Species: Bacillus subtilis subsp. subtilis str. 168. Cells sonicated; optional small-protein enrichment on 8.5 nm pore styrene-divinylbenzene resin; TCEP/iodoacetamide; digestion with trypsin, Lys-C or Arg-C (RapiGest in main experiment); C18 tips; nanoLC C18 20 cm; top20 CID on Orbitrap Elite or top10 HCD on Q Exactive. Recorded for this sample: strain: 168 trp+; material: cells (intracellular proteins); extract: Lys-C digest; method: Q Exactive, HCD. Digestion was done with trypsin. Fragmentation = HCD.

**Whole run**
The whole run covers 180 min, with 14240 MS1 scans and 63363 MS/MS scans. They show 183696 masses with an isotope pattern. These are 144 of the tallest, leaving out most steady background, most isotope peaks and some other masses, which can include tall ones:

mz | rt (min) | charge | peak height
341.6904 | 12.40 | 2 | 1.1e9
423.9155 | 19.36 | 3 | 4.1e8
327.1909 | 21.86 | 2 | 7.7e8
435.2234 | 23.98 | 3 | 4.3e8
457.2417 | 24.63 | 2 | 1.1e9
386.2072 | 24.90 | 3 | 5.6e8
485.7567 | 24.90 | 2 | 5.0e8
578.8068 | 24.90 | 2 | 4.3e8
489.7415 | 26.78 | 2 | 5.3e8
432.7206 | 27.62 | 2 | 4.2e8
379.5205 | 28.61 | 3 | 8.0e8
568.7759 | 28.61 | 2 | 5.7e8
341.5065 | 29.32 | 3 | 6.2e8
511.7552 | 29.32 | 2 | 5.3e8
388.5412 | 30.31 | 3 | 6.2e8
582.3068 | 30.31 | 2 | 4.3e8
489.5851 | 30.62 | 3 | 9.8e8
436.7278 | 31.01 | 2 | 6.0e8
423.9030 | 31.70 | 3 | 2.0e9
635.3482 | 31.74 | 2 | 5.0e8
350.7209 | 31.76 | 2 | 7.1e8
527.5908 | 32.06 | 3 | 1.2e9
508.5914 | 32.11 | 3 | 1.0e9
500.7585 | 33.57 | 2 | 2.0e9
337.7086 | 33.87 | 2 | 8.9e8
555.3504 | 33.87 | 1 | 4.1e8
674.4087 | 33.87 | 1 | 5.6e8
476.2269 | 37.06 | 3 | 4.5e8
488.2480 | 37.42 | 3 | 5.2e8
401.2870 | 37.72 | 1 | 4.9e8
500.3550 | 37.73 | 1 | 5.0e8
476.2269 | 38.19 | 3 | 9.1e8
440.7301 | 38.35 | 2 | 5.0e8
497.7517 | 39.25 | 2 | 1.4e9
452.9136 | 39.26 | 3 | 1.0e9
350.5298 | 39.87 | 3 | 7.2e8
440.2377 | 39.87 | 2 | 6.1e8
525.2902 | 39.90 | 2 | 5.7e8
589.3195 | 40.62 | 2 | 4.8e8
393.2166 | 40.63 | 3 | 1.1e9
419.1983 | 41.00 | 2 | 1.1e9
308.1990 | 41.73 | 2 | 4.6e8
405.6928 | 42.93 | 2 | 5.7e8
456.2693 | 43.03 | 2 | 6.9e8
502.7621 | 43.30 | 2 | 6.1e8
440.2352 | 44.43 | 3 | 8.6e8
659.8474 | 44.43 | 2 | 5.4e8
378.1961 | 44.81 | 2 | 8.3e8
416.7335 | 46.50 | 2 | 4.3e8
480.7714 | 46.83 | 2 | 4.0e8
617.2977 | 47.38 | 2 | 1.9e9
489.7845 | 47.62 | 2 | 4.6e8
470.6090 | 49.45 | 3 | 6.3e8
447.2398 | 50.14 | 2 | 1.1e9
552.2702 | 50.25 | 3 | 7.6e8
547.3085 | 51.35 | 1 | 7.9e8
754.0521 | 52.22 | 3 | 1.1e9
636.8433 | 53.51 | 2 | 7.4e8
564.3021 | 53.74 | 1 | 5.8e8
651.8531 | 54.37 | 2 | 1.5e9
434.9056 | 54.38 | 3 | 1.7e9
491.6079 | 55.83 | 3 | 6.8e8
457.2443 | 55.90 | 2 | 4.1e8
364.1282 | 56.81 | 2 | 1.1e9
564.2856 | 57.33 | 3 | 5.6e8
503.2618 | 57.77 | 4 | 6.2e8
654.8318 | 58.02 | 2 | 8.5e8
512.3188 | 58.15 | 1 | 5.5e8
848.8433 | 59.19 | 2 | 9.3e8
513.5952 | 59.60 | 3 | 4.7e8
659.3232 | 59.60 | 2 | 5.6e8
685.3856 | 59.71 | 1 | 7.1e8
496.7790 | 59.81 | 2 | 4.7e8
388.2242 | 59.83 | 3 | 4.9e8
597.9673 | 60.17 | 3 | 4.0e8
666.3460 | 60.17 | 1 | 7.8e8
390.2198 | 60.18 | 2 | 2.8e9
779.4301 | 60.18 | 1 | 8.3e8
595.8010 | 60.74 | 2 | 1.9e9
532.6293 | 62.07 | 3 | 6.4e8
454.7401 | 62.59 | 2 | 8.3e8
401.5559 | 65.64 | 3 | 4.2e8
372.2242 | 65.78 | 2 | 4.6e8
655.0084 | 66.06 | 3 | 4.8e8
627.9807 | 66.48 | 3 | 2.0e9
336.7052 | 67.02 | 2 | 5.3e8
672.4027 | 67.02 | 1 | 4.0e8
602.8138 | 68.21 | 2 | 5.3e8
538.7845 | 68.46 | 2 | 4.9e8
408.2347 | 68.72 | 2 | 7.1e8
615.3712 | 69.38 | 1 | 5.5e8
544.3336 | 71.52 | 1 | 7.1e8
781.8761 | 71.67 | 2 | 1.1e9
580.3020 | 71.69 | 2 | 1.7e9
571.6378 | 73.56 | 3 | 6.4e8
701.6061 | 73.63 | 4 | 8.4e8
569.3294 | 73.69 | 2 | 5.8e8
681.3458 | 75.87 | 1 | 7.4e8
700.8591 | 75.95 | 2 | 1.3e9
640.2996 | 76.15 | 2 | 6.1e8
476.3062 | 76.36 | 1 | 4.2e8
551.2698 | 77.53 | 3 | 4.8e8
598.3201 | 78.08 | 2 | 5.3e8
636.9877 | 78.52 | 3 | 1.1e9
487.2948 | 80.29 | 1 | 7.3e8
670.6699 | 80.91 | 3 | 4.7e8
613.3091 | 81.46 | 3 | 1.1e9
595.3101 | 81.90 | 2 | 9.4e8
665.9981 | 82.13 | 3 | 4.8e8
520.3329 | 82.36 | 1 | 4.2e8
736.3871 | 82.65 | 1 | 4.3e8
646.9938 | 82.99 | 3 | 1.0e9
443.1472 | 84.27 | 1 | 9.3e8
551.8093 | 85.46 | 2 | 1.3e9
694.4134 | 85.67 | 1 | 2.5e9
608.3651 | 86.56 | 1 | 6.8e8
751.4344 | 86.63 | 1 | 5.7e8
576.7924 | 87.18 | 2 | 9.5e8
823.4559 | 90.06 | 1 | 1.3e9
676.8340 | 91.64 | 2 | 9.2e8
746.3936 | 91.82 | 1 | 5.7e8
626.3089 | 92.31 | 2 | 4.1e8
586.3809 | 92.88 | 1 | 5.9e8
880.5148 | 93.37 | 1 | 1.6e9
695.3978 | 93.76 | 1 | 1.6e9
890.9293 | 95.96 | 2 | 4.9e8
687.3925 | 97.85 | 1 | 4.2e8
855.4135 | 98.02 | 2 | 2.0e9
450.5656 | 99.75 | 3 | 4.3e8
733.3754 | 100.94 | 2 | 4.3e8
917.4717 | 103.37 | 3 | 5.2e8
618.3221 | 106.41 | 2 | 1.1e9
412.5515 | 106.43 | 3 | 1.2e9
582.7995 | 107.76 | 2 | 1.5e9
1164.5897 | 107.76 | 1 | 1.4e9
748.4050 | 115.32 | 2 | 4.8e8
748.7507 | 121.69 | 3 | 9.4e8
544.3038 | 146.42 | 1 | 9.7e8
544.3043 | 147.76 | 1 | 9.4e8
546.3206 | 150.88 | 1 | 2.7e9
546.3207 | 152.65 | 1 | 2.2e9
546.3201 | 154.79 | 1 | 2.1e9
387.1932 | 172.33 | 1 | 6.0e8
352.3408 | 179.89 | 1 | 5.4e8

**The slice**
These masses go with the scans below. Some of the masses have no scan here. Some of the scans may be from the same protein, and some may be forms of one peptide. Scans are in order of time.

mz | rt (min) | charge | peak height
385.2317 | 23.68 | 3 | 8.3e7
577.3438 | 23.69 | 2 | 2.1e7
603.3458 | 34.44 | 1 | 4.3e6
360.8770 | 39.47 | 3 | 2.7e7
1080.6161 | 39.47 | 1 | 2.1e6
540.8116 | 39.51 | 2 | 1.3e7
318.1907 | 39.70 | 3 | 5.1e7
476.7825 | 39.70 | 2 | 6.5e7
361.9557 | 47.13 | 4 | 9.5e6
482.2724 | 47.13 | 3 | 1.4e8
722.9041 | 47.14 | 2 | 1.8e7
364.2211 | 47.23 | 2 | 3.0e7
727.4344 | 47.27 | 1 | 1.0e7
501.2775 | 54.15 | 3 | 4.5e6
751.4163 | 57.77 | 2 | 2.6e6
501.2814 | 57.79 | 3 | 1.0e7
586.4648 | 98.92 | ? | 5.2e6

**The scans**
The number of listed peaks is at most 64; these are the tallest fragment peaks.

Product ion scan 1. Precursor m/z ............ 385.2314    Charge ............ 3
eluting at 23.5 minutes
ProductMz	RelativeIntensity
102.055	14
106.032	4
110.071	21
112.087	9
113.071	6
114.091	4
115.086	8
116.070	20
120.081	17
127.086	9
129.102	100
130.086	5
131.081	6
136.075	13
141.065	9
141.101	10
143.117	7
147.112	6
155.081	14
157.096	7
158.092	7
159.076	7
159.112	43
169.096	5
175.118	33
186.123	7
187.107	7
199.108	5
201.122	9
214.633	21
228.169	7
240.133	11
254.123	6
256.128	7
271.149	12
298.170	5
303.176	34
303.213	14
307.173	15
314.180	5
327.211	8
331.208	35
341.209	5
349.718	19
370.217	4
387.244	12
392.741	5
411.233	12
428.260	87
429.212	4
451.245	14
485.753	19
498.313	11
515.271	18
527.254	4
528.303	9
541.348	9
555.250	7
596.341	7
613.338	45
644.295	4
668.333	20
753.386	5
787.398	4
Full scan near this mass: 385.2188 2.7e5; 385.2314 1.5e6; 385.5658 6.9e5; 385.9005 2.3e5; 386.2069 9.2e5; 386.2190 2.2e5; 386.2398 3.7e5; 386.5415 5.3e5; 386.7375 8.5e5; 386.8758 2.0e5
Annotated peaks: 112.087 -> immonium R-NH3, 158.092 -> y1-NH3, 175.118 -> y1, 214.633 -> y4^2, 254.123 -> b3-NH3, 271.149 -> b3, 298.170 -> b6-H2O^2, 307.173 -> b6^2, 314.180 -> y3-NH3, 331.208 -> y3, 370.217 -> b4, 411.233 -> y4-NH3, 428.260 -> y4, 498.313 -> b5, 541.348 -> y5, 613.338 -> b6
Putative peptide: GGRVKDLPGVR (0.99)

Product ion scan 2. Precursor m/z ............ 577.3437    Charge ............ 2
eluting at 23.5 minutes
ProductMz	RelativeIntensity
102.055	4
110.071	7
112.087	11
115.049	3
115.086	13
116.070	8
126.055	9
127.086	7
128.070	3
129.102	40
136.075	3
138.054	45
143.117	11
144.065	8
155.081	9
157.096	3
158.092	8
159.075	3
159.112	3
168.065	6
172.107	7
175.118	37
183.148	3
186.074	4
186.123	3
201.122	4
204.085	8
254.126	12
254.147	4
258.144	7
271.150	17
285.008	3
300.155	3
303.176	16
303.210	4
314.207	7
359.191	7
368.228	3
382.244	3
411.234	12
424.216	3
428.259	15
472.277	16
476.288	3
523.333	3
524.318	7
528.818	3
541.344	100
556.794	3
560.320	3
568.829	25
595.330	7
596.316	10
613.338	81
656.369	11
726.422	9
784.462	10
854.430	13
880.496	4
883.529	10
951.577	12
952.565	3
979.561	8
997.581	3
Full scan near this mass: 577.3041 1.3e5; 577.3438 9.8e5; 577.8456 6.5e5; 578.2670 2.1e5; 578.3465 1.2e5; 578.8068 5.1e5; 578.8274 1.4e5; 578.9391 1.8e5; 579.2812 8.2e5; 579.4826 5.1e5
The same neutral mass as scan 1, in a different charge state and at about the same time. The peaks in common include that scan's b3, b6, y1, y4 and y5.
Annotated peaks: 112.087 -> immonium R-NH3, 115.049 -> b2, 127.086 -> PG-CO internal, 129.102 -> GV-CO internal, 155.081 -> PG internal, 157.096 -> GV internal, 158.092 -> y1-NH3, 175.118 -> y1, 254.126 -> b3-NH3, 254.147 -> PGV internal, 271.150 -> b3, 411.234 -> y4-NH3, 428.259 -> y4, 524.318 -> y5-NH3, 541.344 -> y5, 568.829 -> p-NH3^2, 595.330 -> b6-H2O, 596.316 -> b6-NH3, 613.338 -> b6, 656.369 -> y6, 726.422 -> b7, 784.462 -> y7, 880.496 -> b9, 883.529 -> y8, 979.561 -> b10
Putative peptide: GGRVKDLPGVR (0.99)

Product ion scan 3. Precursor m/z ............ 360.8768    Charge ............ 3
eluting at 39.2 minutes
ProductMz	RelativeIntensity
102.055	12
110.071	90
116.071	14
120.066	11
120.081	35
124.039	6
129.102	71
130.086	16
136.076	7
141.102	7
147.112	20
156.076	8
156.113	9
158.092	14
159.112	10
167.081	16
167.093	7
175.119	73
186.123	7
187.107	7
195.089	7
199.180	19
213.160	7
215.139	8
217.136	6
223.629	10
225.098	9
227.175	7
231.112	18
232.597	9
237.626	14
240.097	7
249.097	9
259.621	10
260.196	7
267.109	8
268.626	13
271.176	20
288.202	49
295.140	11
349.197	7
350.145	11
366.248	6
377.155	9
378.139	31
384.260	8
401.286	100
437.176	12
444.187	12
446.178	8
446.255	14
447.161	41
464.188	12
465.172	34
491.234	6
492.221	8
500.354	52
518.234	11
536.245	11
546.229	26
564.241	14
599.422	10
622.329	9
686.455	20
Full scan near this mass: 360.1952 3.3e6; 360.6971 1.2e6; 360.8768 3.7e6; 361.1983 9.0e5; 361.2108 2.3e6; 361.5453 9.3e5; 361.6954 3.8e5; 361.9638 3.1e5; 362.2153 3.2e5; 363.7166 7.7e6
Annotated peaks: 102.055 -> immonium E, 110.071 -> immonium H, 158.092 -> y1-NH3, 159.112 -> SV-CO internal, 175.119 -> y1, 187.107 -> SV internal, 199.180 -> LI-CO internal, 213.160 -> VL internal, 225.098 -> HS internal, 227.175 -> LI internal, 232.597 -> b4-H2O^2, 240.097 -> b2-H2O, 249.097 -> EH-H2O internal, 267.109 -> EH internal, 271.176 -> y2-NH3, 288.202 -> y2, 377.155 -> b3-H2O, 378.139 -> b3-NH3, 384.260 -> y3-NH3, 401.286 -> y3, 464.188 -> b4-H2O, 465.172 -> b4-NH3, 500.354 -> y4, 564.241 -> b5-NH3, 599.422 -> y5, 686.455 -> y6
Putative peptide: QEHSVVLIR (0.99)

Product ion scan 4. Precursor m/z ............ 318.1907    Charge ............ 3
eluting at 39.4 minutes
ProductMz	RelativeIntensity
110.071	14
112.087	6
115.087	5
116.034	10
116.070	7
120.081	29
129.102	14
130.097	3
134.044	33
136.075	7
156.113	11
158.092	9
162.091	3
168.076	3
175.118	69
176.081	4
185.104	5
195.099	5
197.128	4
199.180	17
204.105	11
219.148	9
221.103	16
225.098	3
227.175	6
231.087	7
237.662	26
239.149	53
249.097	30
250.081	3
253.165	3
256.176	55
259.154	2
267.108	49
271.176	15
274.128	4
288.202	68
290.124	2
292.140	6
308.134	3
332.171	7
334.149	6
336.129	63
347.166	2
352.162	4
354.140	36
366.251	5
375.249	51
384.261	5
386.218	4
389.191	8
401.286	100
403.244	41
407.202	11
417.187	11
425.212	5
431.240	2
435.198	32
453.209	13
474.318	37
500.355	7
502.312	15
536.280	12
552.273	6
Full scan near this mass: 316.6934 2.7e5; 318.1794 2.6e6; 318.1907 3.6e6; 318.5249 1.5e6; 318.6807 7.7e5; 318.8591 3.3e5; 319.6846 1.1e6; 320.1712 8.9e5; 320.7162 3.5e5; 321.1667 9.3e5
Compared with scan 3, the neutral mass is about 128.06 Da lighter. The peaks in common include scan 3's y1, y2, y3 and y4.
Annotated peaks: 110.071 -> immonium H, 112.087 -> immonium R-NH3, 158.092 -> y1-NH3, 175.118 -> y1, 199.180 -> LI-CO internal, 225.098 -> HS internal, 227.175 -> LI internal, 249.097 -> b2-H2O, 267.108 -> b2, 271.176 -> y2-NH3, 288.202 -> y2, 336.129 -> b3-H2O, 354.140 -> b3, 384.261 -> y3-NH3, 401.286 -> y3, 425.212 -> a4, 435.198 -> b4-H2O, 453.209 -> b4, 500.355 -> y4, 552.273 -> b5
Putative peptide: EHSVVLIR (0.99)

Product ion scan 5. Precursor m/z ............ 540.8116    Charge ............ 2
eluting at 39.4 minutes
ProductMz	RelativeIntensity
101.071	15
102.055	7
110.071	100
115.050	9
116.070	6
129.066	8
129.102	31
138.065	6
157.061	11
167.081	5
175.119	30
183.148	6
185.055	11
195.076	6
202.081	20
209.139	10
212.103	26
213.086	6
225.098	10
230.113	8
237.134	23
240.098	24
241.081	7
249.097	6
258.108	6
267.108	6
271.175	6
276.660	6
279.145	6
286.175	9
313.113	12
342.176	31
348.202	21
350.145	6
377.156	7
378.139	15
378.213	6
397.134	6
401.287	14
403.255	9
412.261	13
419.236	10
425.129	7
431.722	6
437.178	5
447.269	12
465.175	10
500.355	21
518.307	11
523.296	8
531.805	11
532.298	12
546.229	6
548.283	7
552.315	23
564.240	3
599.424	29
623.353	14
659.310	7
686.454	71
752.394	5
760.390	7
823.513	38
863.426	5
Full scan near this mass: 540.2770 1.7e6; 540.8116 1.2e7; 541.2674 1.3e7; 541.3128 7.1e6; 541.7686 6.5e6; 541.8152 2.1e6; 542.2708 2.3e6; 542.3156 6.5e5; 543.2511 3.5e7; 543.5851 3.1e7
The same neutral mass as scan 3, at another charge and at about the same time. Recurring here: that scan's y1, y3, y4, y5 and y6.
Annotated peaks: 101.071 -> a1, 102.055 -> immonium E, 110.071 -> immonium H, 175.119 -> y1, 225.098 -> HS internal, 230.113 -> a2, 240.098 -> b2-H2O, 241.081 -> b2-NH3, 249.097 -> EH-H2O internal, 258.108 -> b2, 267.108 -> EH internal, 271.175 -> y2-NH3, 286.175 -> SVV internal, 377.156 -> b3-H2O, 378.139 -> b3-NH3, 401.287 -> y3, 403.255 -> y7-H2O^2, 412.261 -> y7^2, 465.175 -> b4-NH3, 500.355 -> y4, 531.805 -> p-H2O^2, 532.298 -> p-NH3^2, 564.240 -> b5-NH3, 599.424 -> y5, 686.454 -> y6, 823.513 -> y7
Putative peptide: QEHSVVLIR (0.99)

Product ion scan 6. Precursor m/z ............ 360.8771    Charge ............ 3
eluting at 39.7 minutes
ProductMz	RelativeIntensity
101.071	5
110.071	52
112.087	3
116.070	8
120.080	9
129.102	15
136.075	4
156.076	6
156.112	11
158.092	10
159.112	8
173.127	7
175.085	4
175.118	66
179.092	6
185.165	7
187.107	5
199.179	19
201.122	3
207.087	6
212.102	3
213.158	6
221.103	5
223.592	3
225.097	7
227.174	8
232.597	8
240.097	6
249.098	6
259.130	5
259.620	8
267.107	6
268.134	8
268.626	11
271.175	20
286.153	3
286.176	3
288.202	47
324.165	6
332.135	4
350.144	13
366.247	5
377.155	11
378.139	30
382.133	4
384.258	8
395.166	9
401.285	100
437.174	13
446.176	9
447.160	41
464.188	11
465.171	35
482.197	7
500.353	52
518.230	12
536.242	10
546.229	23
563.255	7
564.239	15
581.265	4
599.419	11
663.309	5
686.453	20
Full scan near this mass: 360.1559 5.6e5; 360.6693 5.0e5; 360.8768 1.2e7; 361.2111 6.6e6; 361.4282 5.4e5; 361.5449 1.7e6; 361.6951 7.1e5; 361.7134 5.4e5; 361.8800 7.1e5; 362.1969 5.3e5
Same neutral mass as scan 5, in a different charge state and at about the same time. Shared peaks include that scan's y1, y3, y4, y5 and y6.
Annotated peaks: 101.071 -> a1, 110.071 -> immonium H, 112.087 -> immonium R-NH3, 158.092 -> y1-NH3, 159.112 -> SV-CO internal, 175.118 -> y1, 185.165 -> VL-CO internal, 187.107 -> SV internal, 199.179 -> LI-CO internal, 207.087 -> HS-H2O internal, 213.158 -> VL internal, 225.097 -> HS internal, 227.174 -> LI internal, 232.597 -> b4-H2O^2, 240.097 -> b2-H2O, 249.098 -> EH-H2O internal, 267.107 -> EH internal, 271.175 -> y2-NH3, 286.176 -> SVV internal, 288.202 -> y2, 324.165 -> HSV internal, 377.155 -> b3-H2O, 378.139 -> b3-NH3, 384.258 -> y3-NH3, 395.166 -> b3, 401.285 -> y3, 464.188 -> b4-H2O, 465.171 -> b4-NH3, 482.197 -> b4, 500.353 -> y4, 563.255 -> b5-H2O, 564.239 -> b5-NH3, 581.265 -> b5, 599.419 -> y5, 663.309 -> b6-NH3, 686.453 -> y6
Putative peptide: QEHSVVLIR (0.99)

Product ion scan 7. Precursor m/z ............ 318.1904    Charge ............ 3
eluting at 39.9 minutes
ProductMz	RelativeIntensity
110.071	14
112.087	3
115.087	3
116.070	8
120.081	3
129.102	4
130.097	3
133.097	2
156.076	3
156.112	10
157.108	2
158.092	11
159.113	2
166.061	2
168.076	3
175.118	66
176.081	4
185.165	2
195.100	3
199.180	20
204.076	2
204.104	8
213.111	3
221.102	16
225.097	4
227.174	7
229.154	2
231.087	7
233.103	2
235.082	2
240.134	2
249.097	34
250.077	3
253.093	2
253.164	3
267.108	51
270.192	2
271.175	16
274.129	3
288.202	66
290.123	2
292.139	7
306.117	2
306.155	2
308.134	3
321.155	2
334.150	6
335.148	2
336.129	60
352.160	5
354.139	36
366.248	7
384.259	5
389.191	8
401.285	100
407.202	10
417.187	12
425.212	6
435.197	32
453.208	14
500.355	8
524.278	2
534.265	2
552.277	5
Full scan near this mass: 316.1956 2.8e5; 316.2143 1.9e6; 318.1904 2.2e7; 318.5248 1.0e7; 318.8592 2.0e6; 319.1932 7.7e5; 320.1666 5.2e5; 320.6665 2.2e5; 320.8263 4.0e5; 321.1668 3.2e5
Same precursor as scan 4. The peaks in common include scan 4's b2, b3, b4, b5, y1, y2, y3 and y4.
Annotated peaks: 110.071 -> immonium H, 112.087 -> immonium R-NH3, 157.108 -> y1-H2O, 158.092 -> y1-NH3, 175.118 -> y1, 199.180 -> LI-CO internal, 225.097 -> HS internal, 227.174 -> LI internal, 249.097 -> b2-H2O, 267.108 -> b2, 270.192 -> y2-H2O, 271.175 -> y2-NH3, 288.202 -> y2, 336.129 -> b3-H2O, 354.139 -> b3, 384.259 -> y3-NH3, 401.285 -> y3, 425.212 -> a4, 435.197 -> b4-H2O, 453.208 -> b4, 500.355 -> y4, 524.278 -> a5, 534.265 -> b5-H2O, 552.277 -> b5
Putative peptide: EHSVVLIR (0.99)

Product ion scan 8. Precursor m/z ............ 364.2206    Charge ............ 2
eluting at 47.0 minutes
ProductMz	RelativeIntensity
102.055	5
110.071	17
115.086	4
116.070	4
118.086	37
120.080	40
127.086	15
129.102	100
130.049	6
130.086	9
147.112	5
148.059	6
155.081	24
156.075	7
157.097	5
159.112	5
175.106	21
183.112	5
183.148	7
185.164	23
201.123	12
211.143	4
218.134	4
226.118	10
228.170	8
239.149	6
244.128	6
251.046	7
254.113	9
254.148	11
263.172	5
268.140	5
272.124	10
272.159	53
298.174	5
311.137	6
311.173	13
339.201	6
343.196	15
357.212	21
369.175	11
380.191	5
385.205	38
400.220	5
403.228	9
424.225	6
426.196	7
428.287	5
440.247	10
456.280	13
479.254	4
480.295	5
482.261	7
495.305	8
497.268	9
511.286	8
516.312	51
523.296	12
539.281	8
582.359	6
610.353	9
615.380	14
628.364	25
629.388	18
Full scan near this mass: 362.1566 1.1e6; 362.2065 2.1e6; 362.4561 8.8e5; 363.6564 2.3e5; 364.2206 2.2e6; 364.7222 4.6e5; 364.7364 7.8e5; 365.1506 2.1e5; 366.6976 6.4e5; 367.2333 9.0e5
Annotated peaks: 118.086 -> y1, 157.097 -> y2-H2O, 175.106 -> y2, 211.143 -> b2-NH3, 228.170 -> b2, 254.148 -> y3-H2O, 272.159 -> y3, 343.196 -> b3, 357.212 -> KDL internal, 428.287 -> a4, 456.280 -> b4, 482.261 -> y5-H2O, 582.359 -> a6, 610.353 -> b6, 628.364 -> y6
Putative peptide: VKDLPGV (0.99)

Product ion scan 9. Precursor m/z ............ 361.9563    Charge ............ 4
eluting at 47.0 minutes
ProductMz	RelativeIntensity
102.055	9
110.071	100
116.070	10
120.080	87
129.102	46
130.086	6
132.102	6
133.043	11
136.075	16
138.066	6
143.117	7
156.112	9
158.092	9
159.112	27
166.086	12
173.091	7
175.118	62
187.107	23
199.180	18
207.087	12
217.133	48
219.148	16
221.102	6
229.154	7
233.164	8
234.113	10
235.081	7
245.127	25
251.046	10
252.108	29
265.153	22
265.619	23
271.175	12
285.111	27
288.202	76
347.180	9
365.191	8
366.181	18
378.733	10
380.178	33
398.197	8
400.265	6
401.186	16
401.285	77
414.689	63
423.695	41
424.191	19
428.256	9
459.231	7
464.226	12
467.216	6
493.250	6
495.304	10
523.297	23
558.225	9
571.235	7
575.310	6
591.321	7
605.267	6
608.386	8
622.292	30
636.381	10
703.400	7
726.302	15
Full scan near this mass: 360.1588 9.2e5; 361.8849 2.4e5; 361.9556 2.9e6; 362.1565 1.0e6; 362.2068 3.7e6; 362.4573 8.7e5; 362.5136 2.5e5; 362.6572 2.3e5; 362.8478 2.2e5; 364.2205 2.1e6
Compared with scan 6, this peptide measures about 364.19 Da heavier. Recurring here: that scan's y1, y2 and y3.
Annotated peaks: 102.055 -> immonium E, 110.071 -> immonium H, 158.092 -> y1-NH3, 159.112 -> SV-CO internal, 175.118 -> y1, 187.107 -> SV internal, 235.081 -> b2-NH3, 252.108 -> b2, 271.175 -> y2-NH3, 288.202 -> y2, 347.180 -> b3-H2O, 365.191 -> b3, 380.178 -> b6^2, 401.285 -> y3, 414.689 -> b7-H2O^2, 423.695 -> b7^2, 464.226 -> b8-H2O^2, 493.250 -> b4, 605.267 -> b5-NH3, 622.292 -> b5
Putative peptide: HNLQEHSVVLIR (0.99)

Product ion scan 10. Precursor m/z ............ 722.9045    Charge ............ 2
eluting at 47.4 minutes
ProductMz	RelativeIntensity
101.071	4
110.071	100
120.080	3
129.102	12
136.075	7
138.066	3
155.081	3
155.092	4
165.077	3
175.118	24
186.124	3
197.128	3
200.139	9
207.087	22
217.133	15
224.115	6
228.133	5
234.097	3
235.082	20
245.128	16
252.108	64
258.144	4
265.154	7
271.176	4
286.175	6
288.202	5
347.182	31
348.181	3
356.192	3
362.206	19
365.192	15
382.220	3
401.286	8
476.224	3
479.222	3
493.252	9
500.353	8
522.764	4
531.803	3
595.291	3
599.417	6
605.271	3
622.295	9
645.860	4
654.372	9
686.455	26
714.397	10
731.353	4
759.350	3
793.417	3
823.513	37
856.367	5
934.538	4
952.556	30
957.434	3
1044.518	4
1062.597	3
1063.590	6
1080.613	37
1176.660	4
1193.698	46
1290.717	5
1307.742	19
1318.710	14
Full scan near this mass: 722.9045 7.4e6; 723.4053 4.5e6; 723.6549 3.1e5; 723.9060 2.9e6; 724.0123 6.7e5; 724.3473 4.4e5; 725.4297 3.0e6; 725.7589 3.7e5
The same neutral mass as scan 9, in a different charge state and at about the same time. Recurring here: scan 9's b2, b3, b4, b5, y1, y2 and y3.
Annotated peaks: 101.071 -> immonium Q, 110.071 -> immonium H, 175.118 -> y1, 200.139 -> NL-CO internal, 224.115 -> a2, 228.133 -> NL internal, 234.097 -> b2-H2O, 235.082 -> b2-NH3, 252.108 -> b2, 271.176 -> y2-NH3, 286.175 -> SVV internal, 288.202 -> y2, 347.182 -> b3-H2O, 356.192 -> NLQ internal, 365.192 -> b3, 401.286 -> y3, 476.224 -> b4-NH3, 493.252 -> b4, 500.353 -> y4, 522.764 -> b9^2, 531.803 -> y9-H2O^2, 599.417 -> y5, 605.271 -> b5-NH3, 622.295 -> b5, 645.860 -> y11-NH3^2, 654.372 -> y11^2, 686.455 -> y6, 731.353 -> a6, 759.350 -> b6, 823.513 -> y7, 934.538 -> y8-H2O, 952.556 -> y8, 1044.518 -> b9, 1062.597 -> y9-H2O, 1063.590 -> y9-NH3, 1080.613 -> y9, 1176.660 -> y10-NH3, 1193.698 -> y10, 1290.717 -> y11-NH3, 1307.742 -> y11
Putative peptide: HNLQEHSVVLIR (0.99)

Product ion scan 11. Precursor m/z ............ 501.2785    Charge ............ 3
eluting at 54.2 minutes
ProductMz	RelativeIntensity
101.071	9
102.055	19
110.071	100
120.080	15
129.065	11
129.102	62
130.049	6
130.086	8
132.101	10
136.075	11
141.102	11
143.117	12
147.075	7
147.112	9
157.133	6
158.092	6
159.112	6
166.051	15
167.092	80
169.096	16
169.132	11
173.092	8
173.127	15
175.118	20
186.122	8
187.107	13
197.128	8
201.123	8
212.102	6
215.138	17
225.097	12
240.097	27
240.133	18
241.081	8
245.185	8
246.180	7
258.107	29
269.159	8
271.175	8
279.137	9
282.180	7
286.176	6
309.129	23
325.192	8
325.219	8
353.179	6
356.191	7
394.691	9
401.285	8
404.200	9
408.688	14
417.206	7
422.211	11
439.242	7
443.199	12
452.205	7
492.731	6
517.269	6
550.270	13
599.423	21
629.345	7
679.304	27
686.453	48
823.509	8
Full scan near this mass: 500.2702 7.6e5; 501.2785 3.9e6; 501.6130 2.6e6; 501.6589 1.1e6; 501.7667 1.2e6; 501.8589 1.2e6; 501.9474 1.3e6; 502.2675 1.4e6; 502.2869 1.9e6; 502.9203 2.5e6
Against scan 9, the neutral mass is about 57.02 Da heavier. Shared peaks include scan 9's y1 and y3. Moved by the same mass, divided by the ion's charge: that scan's b2 to 309.129 (b3 here), b3 to 422.211 (b4 here), b4 to 550.270 (b5 here), b6^2 to 408.688 (b7^2 here), b7^2 to 452.205 (b8^2 here).
Annotated peaks: 101.071 -> immonium Q, 102.055 -> immonium E, 110.071 -> immonium H, 158.092 -> y1-NH3, 159.112 -> SV-CO internal, 167.092 -> a2, 169.096 -> SV-H2O internal, 175.118 -> y1, 187.107 -> SV internal, 225.097 -> HS internal, 240.097 -> QE-H2O internal, 258.107 -> QE internal, 271.175 -> y2-NH3, 286.176 -> SVV internal, 309.129 -> b3, 356.191 -> NLQ internal, 401.285 -> y3, 404.200 -> b4-H2O, 408.688 -> b7^2, 422.211 -> b4, 443.199 -> b8-H2O^2, 452.205 -> b8^2, 492.731 -> b9-H2O^2, 550.270 -> b5, 599.423 -> y5, 686.453 -> y6, 823.509 -> y7
Putative peptide: GHNLQEHSVVLIR (0.99)

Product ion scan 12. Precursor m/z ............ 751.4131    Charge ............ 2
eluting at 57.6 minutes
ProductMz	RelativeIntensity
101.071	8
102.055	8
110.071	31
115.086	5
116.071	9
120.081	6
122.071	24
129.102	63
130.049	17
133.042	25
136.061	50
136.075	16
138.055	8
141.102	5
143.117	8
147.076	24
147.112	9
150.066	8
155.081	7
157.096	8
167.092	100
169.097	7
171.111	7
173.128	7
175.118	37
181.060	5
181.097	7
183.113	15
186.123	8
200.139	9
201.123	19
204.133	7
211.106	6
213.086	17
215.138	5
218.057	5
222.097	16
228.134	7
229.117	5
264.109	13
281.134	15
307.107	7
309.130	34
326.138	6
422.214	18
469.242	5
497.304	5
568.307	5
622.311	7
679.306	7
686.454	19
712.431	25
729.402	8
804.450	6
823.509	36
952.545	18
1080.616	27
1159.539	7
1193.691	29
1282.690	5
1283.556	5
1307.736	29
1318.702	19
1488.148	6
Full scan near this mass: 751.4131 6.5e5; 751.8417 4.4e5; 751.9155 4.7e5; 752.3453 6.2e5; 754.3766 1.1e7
Same neutral mass as scan 11, at another charge, but 3 min later. Shared peaks include that scan's b3, b4, y1, y6 and y7.
Annotated peaks: 101.071 -> immonium Q, 102.055 -> immonium E, 110.071 -> immonium H, 167.092 -> a2, 175.118 -> y1, 200.139 -> NL-CO internal, 228.134 -> NL internal, 281.134 -> a3, 309.130 -> b3, 422.214 -> b4, 679.306 -> b6, 686.454 -> y6, 823.509 -> y7, 952.545 -> y8, 1080.616 -> y9, 1193.691 -> y10, 1307.736 -> y11
Putative peptide: GHNLQEHSVVLIR (0.99)

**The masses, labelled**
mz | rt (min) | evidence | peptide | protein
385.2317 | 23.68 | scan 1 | GGRVKDLPGVR | rpsL
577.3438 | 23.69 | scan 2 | GGRVKDLPGVR | rpsL
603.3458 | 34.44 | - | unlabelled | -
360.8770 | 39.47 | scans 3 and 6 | QEHSVVLIR | rpsL
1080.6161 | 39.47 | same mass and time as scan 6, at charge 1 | QEHSVVLIR | rpsL
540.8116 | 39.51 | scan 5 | QEHSVVLIR | rpsL
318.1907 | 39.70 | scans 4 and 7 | EHSVVLIR | rpsL
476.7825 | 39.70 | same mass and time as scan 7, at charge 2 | EHSVVLIR | rpsL
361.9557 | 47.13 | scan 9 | HNLQEHSVVLIR | rpsL
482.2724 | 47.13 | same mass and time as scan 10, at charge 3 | HNLQEHSVVLIR | rpsL
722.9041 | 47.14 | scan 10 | HNLQEHSVVLIR | rpsL
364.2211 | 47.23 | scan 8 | VKDLPGV | rpsL
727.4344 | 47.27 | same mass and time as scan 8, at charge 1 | VKDLPGV | rpsL
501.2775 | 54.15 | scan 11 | GHNLQEHSVVLIR | rpsL
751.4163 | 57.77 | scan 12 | GHNLQEHSVVLIR | rpsL
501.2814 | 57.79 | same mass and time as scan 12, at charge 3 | GHNLQEHSVVLIR | rpsL
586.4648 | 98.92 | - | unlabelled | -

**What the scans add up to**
- Scans 1, 2, 3, 4, 5, 6, 7, 8, 9, 10, 11 and 12: 6 peptides of Small ribosomal subunit protein uS12 (rpsL, P21472). These scans cover residues 84-107 of its 138 residues.